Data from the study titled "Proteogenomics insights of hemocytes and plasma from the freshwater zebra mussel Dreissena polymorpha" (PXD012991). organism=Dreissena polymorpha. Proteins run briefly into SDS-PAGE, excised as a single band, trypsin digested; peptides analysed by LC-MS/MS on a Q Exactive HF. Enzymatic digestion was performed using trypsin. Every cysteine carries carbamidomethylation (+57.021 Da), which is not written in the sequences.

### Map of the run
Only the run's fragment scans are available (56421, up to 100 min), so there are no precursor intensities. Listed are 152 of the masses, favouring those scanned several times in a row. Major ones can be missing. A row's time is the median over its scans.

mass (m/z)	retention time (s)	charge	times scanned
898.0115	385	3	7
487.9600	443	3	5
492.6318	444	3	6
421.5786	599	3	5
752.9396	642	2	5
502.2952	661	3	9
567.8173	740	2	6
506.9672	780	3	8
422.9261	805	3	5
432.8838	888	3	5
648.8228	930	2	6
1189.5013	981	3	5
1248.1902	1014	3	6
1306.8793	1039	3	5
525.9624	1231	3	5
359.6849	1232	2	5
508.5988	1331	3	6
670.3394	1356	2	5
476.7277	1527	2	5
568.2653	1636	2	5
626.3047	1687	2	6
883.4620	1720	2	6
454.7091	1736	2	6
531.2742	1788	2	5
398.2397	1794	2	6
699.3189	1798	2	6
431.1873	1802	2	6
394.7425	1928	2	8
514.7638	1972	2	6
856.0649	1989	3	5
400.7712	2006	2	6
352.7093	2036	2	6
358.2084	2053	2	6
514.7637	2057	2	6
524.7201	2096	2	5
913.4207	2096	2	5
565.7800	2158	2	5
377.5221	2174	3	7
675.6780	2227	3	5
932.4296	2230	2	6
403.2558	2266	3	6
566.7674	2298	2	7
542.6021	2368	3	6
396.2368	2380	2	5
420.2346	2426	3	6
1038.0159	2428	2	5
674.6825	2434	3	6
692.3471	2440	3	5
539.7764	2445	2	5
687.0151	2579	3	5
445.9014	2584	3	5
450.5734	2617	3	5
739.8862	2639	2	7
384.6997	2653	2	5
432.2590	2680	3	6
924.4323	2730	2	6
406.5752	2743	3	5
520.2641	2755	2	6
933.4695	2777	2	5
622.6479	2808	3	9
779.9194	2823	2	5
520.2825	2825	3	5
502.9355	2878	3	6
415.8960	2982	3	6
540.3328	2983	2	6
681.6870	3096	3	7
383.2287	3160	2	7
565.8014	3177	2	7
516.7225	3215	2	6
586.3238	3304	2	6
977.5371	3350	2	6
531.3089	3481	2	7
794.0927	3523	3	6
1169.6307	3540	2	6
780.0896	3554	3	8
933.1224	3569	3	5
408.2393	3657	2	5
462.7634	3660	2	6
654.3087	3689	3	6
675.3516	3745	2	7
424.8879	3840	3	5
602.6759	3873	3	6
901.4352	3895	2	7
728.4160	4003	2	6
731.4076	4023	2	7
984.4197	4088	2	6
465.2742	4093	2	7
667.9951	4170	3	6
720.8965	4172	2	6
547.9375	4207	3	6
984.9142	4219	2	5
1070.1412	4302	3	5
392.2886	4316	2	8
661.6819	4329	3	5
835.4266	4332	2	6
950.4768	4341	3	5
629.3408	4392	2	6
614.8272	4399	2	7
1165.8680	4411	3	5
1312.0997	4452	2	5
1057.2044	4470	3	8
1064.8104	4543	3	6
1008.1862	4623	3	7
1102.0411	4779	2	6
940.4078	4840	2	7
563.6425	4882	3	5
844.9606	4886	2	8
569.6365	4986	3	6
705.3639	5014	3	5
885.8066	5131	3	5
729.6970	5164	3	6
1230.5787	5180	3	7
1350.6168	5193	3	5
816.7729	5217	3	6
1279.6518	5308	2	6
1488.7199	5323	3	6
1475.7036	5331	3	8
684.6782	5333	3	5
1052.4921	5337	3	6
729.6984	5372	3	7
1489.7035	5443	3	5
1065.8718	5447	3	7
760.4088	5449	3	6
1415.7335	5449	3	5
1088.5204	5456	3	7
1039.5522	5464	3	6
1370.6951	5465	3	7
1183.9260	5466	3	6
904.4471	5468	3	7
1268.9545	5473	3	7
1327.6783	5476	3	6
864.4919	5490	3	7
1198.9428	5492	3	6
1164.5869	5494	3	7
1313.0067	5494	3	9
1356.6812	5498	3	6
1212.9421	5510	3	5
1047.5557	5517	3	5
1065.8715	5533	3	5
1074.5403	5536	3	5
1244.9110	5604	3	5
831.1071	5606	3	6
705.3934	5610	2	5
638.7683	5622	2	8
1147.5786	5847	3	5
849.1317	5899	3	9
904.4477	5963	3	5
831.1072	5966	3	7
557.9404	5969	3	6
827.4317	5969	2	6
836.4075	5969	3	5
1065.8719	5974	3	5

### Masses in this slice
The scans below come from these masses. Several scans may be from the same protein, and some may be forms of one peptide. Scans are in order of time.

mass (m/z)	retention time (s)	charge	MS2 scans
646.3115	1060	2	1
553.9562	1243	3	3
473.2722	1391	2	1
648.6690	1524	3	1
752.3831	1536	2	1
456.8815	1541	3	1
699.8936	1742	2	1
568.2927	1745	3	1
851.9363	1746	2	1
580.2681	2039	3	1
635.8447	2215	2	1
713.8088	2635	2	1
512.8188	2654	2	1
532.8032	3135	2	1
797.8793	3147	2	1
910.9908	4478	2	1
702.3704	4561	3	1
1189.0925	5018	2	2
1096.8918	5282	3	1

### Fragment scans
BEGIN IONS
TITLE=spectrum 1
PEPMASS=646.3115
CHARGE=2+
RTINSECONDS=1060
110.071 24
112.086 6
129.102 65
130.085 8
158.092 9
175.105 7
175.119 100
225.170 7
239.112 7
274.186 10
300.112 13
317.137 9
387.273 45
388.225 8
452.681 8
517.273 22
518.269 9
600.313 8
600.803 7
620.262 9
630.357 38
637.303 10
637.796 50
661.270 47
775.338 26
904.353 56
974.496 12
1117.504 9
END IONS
Peak annotations: y1 175.119, b7 904.353, b5 661.270, y3 387.273, y5 630.357, b2-17 300.112, y8 974.496, p-17^2 637.303, y2 274.186, y1-17 158.092, b2 317.137, b7^2 452.681, imm R-17 112.086
ID: CRQTDQDIVR picked at isotope +1
Estimated probability: 0.90
Alternatives: -
Source protein: V-type proton ATPase subunit E (DPMN_054015, A0A9D4HSQ5)

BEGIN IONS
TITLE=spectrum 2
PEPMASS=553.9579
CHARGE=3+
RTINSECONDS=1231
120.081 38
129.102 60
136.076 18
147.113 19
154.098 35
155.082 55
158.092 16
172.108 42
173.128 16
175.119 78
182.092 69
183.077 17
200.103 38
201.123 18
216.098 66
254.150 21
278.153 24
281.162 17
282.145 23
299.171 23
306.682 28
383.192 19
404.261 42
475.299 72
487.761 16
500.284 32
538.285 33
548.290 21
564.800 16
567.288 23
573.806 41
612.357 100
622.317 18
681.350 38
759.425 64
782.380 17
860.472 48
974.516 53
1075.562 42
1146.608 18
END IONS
Peak annotations: y5 612.357, y1 175.119, y4 475.299, b2-18 182.092, internal-TN 216.098, y6 759.425, y8 974.516, y7 860.472, a2 172.108, y9 1075.562, y3 404.261, y10^2 573.806, imm F 120.081, y12^2 681.350, b2 200.103, y9^2 538.285, y5^2 306.682, b3-17 282.145, b3 299.171, b6-18 567.288, b4-17 383.192, y10 1146.608, y11-17^2 622.317, internal-VT 201.123, b8-18 782.380, b2-17 183.077, b3-18 281.162, y10-18^2 564.800, internal-VT-28 173.128, y1-17 158.092, y8^2 487.761
ID: QAVTNATNTFHATKR
Estimated probability: 0.99
Alternatives: -
Source protein: Uncharacterized protein (DPMN_167084, A0A9D4EY43)

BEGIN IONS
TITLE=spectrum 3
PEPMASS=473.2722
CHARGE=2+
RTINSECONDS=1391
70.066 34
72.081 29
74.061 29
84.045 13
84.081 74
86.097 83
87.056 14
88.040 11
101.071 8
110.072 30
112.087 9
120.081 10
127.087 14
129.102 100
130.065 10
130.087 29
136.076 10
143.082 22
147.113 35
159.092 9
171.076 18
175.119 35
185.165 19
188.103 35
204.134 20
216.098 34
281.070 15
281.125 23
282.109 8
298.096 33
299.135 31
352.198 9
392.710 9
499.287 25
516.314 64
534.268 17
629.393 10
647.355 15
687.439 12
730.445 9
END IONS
Peak annotations: y1-18 129.102, imm L/I 86.097, imm K-17 84.081, y4 516.314, y1 147.113, a2 188.103, b2 216.098, imm P 70.066, b3-18 299.135, imm T 74.061, y1-17 130.087, y4-17 499.287, a1 87.056, y5 629.393, y6 730.445
ID: NTTIPTK[Carbamyl]K
Estimated probability: 0.85
Alternatives: something else [0.15]
Source protein: Uncharacterized protein (DPMN_167084, A0A9D4EY43)

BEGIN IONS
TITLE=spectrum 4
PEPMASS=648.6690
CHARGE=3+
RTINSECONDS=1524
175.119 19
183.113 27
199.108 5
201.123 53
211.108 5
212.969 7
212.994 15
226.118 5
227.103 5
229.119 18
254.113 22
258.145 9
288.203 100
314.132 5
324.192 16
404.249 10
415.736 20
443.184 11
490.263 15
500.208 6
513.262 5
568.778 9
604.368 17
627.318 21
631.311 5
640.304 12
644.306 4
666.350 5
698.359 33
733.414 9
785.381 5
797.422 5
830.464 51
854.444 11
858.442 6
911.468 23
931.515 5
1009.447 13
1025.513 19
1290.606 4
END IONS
Peak annotations: a2 201.123, y7 830.464, y7^2 415.736, b2 229.119, y5 604.368, b3-18 324.192, y3 404.249, y2-18 258.145, y6 733.414, y15^2 858.442, y8 931.515, b2-18 211.108
ID: EVLANKDNETPESIKEK
Estimated probability: 0.90
Alternatives: -
Source protein: Uncharacterized protein (DPMN_167084, A0A9D4EY43)

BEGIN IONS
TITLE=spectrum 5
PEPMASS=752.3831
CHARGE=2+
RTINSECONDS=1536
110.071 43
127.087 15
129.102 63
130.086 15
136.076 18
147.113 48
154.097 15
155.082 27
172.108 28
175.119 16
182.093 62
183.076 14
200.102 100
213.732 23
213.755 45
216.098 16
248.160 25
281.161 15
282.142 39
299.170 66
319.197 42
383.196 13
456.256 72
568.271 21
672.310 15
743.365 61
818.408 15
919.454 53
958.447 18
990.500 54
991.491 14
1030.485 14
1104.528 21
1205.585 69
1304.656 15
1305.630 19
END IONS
Against scan 2, this peptide measures about 156.10 Da lighter. Recurring here: that scan's b2 and b3. Moved by the same mass: scan 2's y3 to 248.160 (y2 here), y4 to 319.197 (y3 here), y5 to 456.256 (y4 here), y8 to 818.408 (y7 here), y9 to 919.454 (y8 here).
Peak annotations: b2 200.102, y4 456.256, y11 1205.585, b3 299.170, y1-18 129.102, b2-18 182.093, p-18^2 743.365, y9 990.500, y8 919.454, y1 147.113, imm H 110.071, y3 319.197, b3-17 282.142, a2 172.108, y2 248.160, y10 1104.528, b6-17 568.271, internal-TN 216.098, y7 818.408, y12 1304.656, y1-17 130.086, b3-18 281.161, b2-17 183.076, b10-18 1030.485, b4-17 383.196
ID: QAVTNATNTFHATK
Estimated probability: 0.99
Alternatives: -
Source protein: Uncharacterized protein (DPMN_167084, A0A9D4EY43)

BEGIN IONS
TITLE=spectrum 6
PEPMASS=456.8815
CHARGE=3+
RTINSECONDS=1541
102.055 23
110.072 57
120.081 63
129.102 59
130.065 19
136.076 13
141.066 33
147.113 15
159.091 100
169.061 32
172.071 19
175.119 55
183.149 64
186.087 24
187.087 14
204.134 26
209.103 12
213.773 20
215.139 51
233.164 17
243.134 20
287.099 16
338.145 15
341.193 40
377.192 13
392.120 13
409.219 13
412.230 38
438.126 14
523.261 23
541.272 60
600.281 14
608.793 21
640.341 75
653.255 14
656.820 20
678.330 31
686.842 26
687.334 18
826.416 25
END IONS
Peak annotations: imm W 159.091, y6 640.341, y5 541.272, y1-18 129.102, imm H 110.072, y3 341.193, y4 412.230, b2-17 169.061, y2 204.134, y7 826.416, b2 186.087, imm E 102.055, y5-18 523.261, internal-NG 172.071, internal-NGD 287.099, internal-EAH 338.145, y1 147.113, internal-AH 209.103
ID: ANNGDAWVEAHGK
Estimated probability: 0.99
Alternatives: -
Source protein: Uncharacterized protein (DPMN_167084, A0A9D4EY43)

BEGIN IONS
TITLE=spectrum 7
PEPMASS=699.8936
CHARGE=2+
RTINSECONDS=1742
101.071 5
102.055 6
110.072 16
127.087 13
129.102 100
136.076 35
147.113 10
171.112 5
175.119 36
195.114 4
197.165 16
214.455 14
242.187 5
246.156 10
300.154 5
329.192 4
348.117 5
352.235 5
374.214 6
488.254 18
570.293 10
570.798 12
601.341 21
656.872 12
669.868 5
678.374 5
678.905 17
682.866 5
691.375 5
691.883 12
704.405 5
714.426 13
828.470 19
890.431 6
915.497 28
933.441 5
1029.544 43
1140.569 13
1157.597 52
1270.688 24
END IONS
Peak annotations: y10 1157.597, y9 1029.544, y1 175.119, y8 915.497, y11 1270.688, y5 601.341, y7 828.470, y4 488.254, y10-17 1140.569, y6 714.426, y10-17^2 570.798, y10-18^2 570.293, y2 246.156, y3 374.214, p-17^2 691.375, imm Q 101.071, b2 242.187, b3-18 352.235
ID: KIQNSNLLNQAR
Estimated probability: 0.99
Alternatives: -
Source protein: V-type proton ATPase subunit E (DPMN_054015, A0A9D4HSQ5)

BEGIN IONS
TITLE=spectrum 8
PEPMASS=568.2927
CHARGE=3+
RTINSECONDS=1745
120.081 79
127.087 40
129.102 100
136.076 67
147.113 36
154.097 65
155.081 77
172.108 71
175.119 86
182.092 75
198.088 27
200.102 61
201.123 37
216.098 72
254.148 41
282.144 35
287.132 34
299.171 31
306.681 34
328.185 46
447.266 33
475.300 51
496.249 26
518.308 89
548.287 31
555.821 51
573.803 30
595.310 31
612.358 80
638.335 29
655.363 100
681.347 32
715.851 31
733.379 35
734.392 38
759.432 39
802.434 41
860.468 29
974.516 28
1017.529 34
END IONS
Relative to scan 2, this peptide measures about 43.00 Da heavier. Shared peaks include that scan's b2, b3 and y1. Shifted by that mass, divided by the ion's charge: that scan's y3 to 447.266, y4 to 518.308, y5 to 655.363, y5^2 to 328.185, y6 to 802.434.
Peak annotations: y5 655.363, y4 518.308, y1 175.119, imm F 120.081, b2-18 182.092, internal-TN 216.098, a2 172.108, b2 200.102, y5^2 328.185, y6 802.434, internal-VT 201.123, b3-17 282.144, y8 1017.529, y3 447.266, b3 299.171, y10^2 595.310, y5-17 638.335, internal-TN-18 198.088, b5-18 496.249
ID: QAVTNATNTFHATK[Carbamyl]R
Estimated probability: 0.85
Alternatives: something else [0.15]
Source protein: Uncharacterized protein (DPMN_167084, A0A9D4EY43)

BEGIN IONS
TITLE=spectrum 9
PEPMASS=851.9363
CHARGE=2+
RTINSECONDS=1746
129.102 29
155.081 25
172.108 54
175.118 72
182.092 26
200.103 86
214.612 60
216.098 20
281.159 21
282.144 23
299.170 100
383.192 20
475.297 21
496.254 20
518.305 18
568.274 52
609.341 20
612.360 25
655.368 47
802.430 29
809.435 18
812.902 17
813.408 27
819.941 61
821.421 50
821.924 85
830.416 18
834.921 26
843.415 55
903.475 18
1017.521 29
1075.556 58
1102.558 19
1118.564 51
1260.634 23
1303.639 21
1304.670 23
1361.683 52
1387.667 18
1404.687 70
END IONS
Same neutral mass as scan 8, at another charge and at about the same time. Recurring here: scan 8's b2, b3, y1, y4, y5, y6 and y8.
Peak annotations: b3 299.170, b2 200.103, y1 175.118, y12 1404.687, p-17^2 843.415, a2 172.108, b6-17 568.274, y9 1118.564, y5 655.368, y6 802.430, y8 1017.521, b2-18 182.092, b3-17 282.144, b3-18 281.159, y11 1303.639, b5-18 496.254, b4-17 383.192, internal-TN 216.098, y4 518.305, y7 903.475, y12-17 1387.667
ID: QAVTNATNTFHATK[Carbamyl]R
Estimated probability: 0.75
Alternatives: something else [0.25]
Source protein: Uncharacterized protein (DPMN_167084, A0A9D4EY43), if the peptide is right

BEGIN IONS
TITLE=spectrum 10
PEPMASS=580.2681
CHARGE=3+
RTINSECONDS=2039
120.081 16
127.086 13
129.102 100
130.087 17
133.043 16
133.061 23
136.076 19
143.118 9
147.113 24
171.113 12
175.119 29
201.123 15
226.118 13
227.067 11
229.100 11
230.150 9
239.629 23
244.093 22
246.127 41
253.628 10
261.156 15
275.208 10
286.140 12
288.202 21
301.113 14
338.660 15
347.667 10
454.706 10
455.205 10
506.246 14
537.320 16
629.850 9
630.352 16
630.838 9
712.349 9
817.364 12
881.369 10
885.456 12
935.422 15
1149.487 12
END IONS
Peak annotations: y1 175.119, b2 244.093, b3 301.113, y7-64 817.364, b2-17 227.067, y7 881.369
ID: DQGIDVTKDNM[Oxidation]AMQR picked at isotope +1
Estimated probability: 0.40
Alternatives: DQGIDVTKDNMAM[Oxidation]QR picked at isotope +1 [0.25]; something else [0.35]
Source protein: Uncharacterized protein (DPMN_167084, A0A9D4EY43), if the peptide is right

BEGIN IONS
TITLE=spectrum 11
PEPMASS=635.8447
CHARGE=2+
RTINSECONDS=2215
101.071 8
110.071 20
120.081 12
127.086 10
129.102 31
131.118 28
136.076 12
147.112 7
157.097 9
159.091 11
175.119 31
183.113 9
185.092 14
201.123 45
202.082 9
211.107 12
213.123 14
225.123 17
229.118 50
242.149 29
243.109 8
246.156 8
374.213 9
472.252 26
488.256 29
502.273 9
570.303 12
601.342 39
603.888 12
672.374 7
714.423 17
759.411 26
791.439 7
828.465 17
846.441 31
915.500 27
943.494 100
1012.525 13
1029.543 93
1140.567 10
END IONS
Against scan 7, this peptide measures about 128.10 Da lighter. Recurring here: scan 7's y2, y3, y4, y5, y6, y7, y8 and y9.
Peak annotations: y9 1029.543, y5 601.342, y1 175.119, y4 488.256, b2 242.149, y8 915.500, b2-17 225.123, y6 714.423, y7 828.465, y10-18^2 570.303, y10-17 1140.567, y3 374.213, y2 246.156, imm Q 101.071
ID: IQNSNLLNQAR
Estimated probability: 0.99
Alternatives: -
Source protein: V-type proton ATPase subunit E (DPMN_054015, A0A9D4HSQ5)

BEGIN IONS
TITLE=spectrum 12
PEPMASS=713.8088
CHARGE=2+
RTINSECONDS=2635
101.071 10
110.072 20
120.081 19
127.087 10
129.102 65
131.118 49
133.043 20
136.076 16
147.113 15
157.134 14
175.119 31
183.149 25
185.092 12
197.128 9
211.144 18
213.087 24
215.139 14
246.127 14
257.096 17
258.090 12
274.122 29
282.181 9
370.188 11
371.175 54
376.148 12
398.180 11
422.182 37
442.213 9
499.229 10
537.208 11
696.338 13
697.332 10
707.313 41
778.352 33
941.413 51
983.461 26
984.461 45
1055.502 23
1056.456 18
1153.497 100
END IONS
Peak annotations: y10 1153.497, b3 371.175, y8 941.413, y6 707.313, y3 422.182, y7 778.352, y1 175.119, b2 274.122, internal-PD 213.087, imm C(cam) 133.043, imm Y 136.076, a2 246.127, internal-CP 258.090, internal-PDY 376.148, internal-PD-28 185.092, y4 537.208
ID: ICPDYAGIDSCR
Estimated probability: 0.99
Alternatives: -
Source protein: Claudin (DPMN_074255, A0A9D4BDW8)

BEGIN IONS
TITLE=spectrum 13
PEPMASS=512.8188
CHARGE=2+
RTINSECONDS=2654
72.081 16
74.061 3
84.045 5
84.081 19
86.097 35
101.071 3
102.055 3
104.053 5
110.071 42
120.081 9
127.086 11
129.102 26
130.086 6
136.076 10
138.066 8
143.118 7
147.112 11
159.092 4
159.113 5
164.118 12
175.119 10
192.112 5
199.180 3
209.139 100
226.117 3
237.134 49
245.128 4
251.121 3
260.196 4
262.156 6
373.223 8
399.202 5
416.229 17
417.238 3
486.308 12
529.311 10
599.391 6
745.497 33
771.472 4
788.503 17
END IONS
Peak annotations: a2 209.139, b2 237.134, imm H 110.071, imm L/I 86.097, y1-18 129.102, imm K-17 84.081, y6 788.503, internal-PFK[Carbamyl] 416.229, imm V 72.081, y1 147.112, internal-PFK[Carbamyl]I 529.311, imm F 120.081, y1-17 130.086, internal-PF 245.128, y6-17 771.472, y2 260.196
ID: HVPFK[Carbamyl]IIK
Estimated probability: 0.35
Alternatives: something else [0.65]
Source protein: Uncharacterized protein (DPMN_167084, A0A9D4EY43), if the peptide is right

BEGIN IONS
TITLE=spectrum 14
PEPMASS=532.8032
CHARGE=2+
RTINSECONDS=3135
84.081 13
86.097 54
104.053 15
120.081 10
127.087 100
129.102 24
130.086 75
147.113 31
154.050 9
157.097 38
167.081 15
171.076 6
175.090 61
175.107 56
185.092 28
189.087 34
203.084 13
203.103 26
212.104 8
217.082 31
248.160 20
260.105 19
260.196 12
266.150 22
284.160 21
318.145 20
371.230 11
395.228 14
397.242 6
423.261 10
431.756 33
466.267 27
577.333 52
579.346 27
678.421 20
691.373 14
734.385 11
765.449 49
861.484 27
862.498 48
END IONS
Peak annotations: y1-17 130.086, a2 175.107, imm L/I 86.097, y7 765.449, y8 862.498, y8^2 431.756, y1 147.113, b2-18 185.092, y4 466.267, y5 579.346, b2 203.103, y1-18 129.102, internal-PSV-18 266.150, internal-PSV 284.160, y6 678.421, y2 248.160, y3 395.228, imm K-17 84.081, internal-SVIA 371.230, imm F 120.081, internal-PSVI 397.242
ID: TTPSVIAFTK
Estimated probability: 0.99
Alternatives: -
Source protein: Uncharacterized protein (DPMN_167084, A0A9D4EY43)

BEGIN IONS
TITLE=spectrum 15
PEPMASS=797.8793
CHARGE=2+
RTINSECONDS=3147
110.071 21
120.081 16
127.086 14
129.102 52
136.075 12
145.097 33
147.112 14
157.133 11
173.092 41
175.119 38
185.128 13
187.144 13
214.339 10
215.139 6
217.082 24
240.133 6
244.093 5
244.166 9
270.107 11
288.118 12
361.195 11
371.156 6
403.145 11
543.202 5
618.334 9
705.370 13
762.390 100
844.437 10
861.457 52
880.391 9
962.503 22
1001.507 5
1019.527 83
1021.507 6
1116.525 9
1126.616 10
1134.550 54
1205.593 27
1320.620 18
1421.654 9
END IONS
Peak annotations: y7 762.390, y10 1019.527, y11 1134.550, y8 861.457, b2 173.092, y1 175.119, a2 145.097, y12 1205.593, internal-TD 217.082, y9 962.503, y13 1320.620, y6 705.370, internal-ATD 288.118, internal-TDAD 403.145, internal-ATD-18 270.107, y2 361.195, y8-17 844.437, y5 618.334, y14 1421.654, b4-18 371.156, y10-18 1001.507, internal-ADG 244.093
ID: TATDADGTVGSSGLWR picked at isotope +1
Estimated probability: 0.99
Alternatives: -
Source protein: Claudin (DPMN_074255, A0A9D4BDW8)

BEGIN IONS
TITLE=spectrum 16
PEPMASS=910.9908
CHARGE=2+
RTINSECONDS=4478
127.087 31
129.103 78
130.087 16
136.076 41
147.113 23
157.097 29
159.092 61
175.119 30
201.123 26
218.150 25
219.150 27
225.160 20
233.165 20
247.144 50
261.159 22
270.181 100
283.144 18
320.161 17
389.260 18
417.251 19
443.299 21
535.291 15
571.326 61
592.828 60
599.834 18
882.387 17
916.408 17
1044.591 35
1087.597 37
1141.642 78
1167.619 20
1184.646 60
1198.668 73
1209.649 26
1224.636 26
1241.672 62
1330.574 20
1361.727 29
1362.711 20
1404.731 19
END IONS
Peak annotations: b3 270.181, a2 129.103, y12 1241.672, y11 1184.646, y11^2 592.828, imm Y 136.076, y10 1087.597, b2 157.097, y12-17 1224.636, y2-17 201.123, y2 218.150, y1 147.113, internal-LF 261.159, internal-LF-28 233.165, y11-17 1167.619, y13 1404.731, b4 417.251, y1-17 130.087, y10-18^2 535.291
ID: GVLFYGPPGCGK[Carbamyl]TLLAK
Estimated probability: 0.85
Alternatives: something else [0.15]
Source protein: ATPase AAA-type core domain-containing protein (DPMN_084470, A0A9D3YDV8)

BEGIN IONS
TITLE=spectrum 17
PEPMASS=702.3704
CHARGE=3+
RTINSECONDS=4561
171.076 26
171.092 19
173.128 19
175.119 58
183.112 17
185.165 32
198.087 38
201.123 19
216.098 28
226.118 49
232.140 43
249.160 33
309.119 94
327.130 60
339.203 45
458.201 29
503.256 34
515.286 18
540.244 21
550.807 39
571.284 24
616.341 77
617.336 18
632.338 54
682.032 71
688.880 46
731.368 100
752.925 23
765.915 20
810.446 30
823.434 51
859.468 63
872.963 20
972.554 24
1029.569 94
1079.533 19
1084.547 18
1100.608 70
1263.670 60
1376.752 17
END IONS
Peak annotations: y8 1100.608, y6 859.468, y9 1263.670, y1 175.119, y9^2 632.338, y8^2 550.807, b8^2 503.256, a2 185.165, y7 972.554, b14^2 872.963
ID: IVTREDQYQLEVNRWR
Estimated probability: 0.50
Alternatives: something else [0.50]
Source protein: Uncharacterized protein (DPMN_153715, A0A9D4J6B6), if the peptide is right

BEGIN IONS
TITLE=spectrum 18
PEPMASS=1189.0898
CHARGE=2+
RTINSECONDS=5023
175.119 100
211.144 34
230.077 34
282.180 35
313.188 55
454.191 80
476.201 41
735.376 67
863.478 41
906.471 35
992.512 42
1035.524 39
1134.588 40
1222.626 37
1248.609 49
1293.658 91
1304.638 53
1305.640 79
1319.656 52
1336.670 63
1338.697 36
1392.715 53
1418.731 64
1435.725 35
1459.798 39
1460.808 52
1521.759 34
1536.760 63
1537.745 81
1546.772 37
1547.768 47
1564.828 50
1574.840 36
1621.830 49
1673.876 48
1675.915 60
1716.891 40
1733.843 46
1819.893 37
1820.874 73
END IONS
Peak annotations: y1 175.119, y11 M+1 1305.640, b3 313.188, y11 1304.638, y13 M+1 1547.768, y13 1546.772
ID: VVNMLSGEELGAEWTWSQALR picked at isotope +1
Estimated probability: 0.75
Alternatives: something else [0.25]
Source protein: Uncharacterized protein (DPMN_173831, A0A9D4IEK4), if the peptide is right

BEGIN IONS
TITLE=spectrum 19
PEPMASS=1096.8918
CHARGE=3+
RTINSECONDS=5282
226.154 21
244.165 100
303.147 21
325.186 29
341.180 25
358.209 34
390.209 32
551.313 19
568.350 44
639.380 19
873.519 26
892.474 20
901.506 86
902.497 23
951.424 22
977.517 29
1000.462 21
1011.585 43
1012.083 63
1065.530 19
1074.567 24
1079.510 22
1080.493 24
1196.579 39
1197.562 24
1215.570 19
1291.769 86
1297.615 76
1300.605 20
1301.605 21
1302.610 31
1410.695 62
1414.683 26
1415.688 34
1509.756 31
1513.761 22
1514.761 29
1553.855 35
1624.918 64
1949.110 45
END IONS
Peak annotations: y11 1297.615, y12 1410.695, y10 1196.579, y3 390.209, y13 1509.756, b12-64 M+2 1302.610, internal-QPV 325.186, b3-64 341.180, y9-17 1080.493, y9-18 1079.510, b12-64 M+1 1301.605, y8 1000.462, b12-64 1300.605
ID: M[Oxidation]KETAENYVGQPVKNAVITVPAYFNDSQR picked at isotope +3
Estimated probability: 0.50
Alternatives: something else [0.50]
Source protein: Uncharacterized protein (DPMN_167084, A0A9D4EY43), if the peptide is right

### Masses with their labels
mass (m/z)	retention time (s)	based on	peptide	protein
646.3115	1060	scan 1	CRQTDQDIVR picked at isotope +1	V-type proton ATPase subunit E (A0A9D4HSQ5)
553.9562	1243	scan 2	QAVTNATNTFHATKR	Uncharacterized protein (A0A9D4EY43)
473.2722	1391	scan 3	NTTIPTK[Carbamyl]K	Uncharacterized protein (A0A9D4EY43)
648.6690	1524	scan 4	EVLANKDNETPESIKEK	Uncharacterized protein (A0A9D4EY43)
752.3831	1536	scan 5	QAVTNATNTFHATK	Uncharacterized protein (A0A9D4EY43)
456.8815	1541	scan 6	ANNGDAWVEAHGK	Uncharacterized protein (A0A9D4EY43)
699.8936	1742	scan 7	KIQNSNLLNQAR	V-type proton ATPase subunit E (A0A9D4HSQ5)
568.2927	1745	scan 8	QAVTNATNTFHATK[Carbamyl]R	Uncharacterized protein (A0A9D4EY43)
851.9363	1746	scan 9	QAVTNATNTFHATK[Carbamyl]R (uncertain)	Uncharacterized protein (A0A9D4EY43), if the peptide is right
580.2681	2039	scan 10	DQGIDVTKDNM[Oxidation]AMQR picked at isotope +1 (only a guess)	Uncharacterized protein (A0A9D4EY43), if the peptide is right
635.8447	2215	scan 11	IQNSNLLNQAR	V-type proton ATPase subunit E (A0A9D4HSQ5)
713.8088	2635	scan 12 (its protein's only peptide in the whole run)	ICPDYAGIDSCR	Claudin (A0A9D4BDW8) (rests on one peptide)
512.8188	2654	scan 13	HVPFK[Carbamyl]IIK (only a guess)	Uncharacterized protein (A0A9D4EY43), if the peptide is right
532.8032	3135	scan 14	TTPSVIAFTK	Uncharacterized protein (A0A9D4EY43)
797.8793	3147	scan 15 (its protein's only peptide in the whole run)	TATDADGTVGSSGLWR picked at isotope +1	Claudin (A0A9D4BDW8) (rests on one peptide)
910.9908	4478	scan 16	GVLFYGPPGCGK[Carbamyl]TLLAK	ATPase AAA-type core domain-containing protein (A0A9D3YDV8)
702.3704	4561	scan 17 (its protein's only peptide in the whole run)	IVTREDQYQLEVNRWR (uncertain)	Uncharacterized protein (A0A9D4J6B6), if the peptide is right (rests on one peptide)
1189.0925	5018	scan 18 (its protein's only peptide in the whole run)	VVNMLSGEELGAEWTWSQALR picked at isotope +1 (uncertain)	Uncharacterized protein (A0A9D4IEK4), if the peptide is right (rests on one peptide)
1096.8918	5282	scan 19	M[Oxidation]KETAENYVGQPVKNAVITVPAYFNDSQR picked at isotope +3 (uncertain)	Uncharacterized protein (A0A9D4EY43), if the peptide is right

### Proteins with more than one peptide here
- Scans 1, 7 and 11: 3 peptides of V-type proton ATPase subunit E (DPMN_054015, A0A9D4HSQ5). These scans cover residues 69-80 and 136-145 of its 228 residues.
- Scans 2, 3, 4, 5, 6, 8 and 14: 6 peptides of Uncharacterized protein (DPMN_167084, A0A9D4EY43). These scans cover residues 88-97, 110-124, 149-161, 463-470 and 622-638 of its 686 residues. Scans 9, 10, 13 and 19 may belong here too.
- Scans 12 and 15: 2 peptides of Claudin (DPMN_074255, A0A9D4BDW8). These scans cover residues 49-76 of its 191 residues.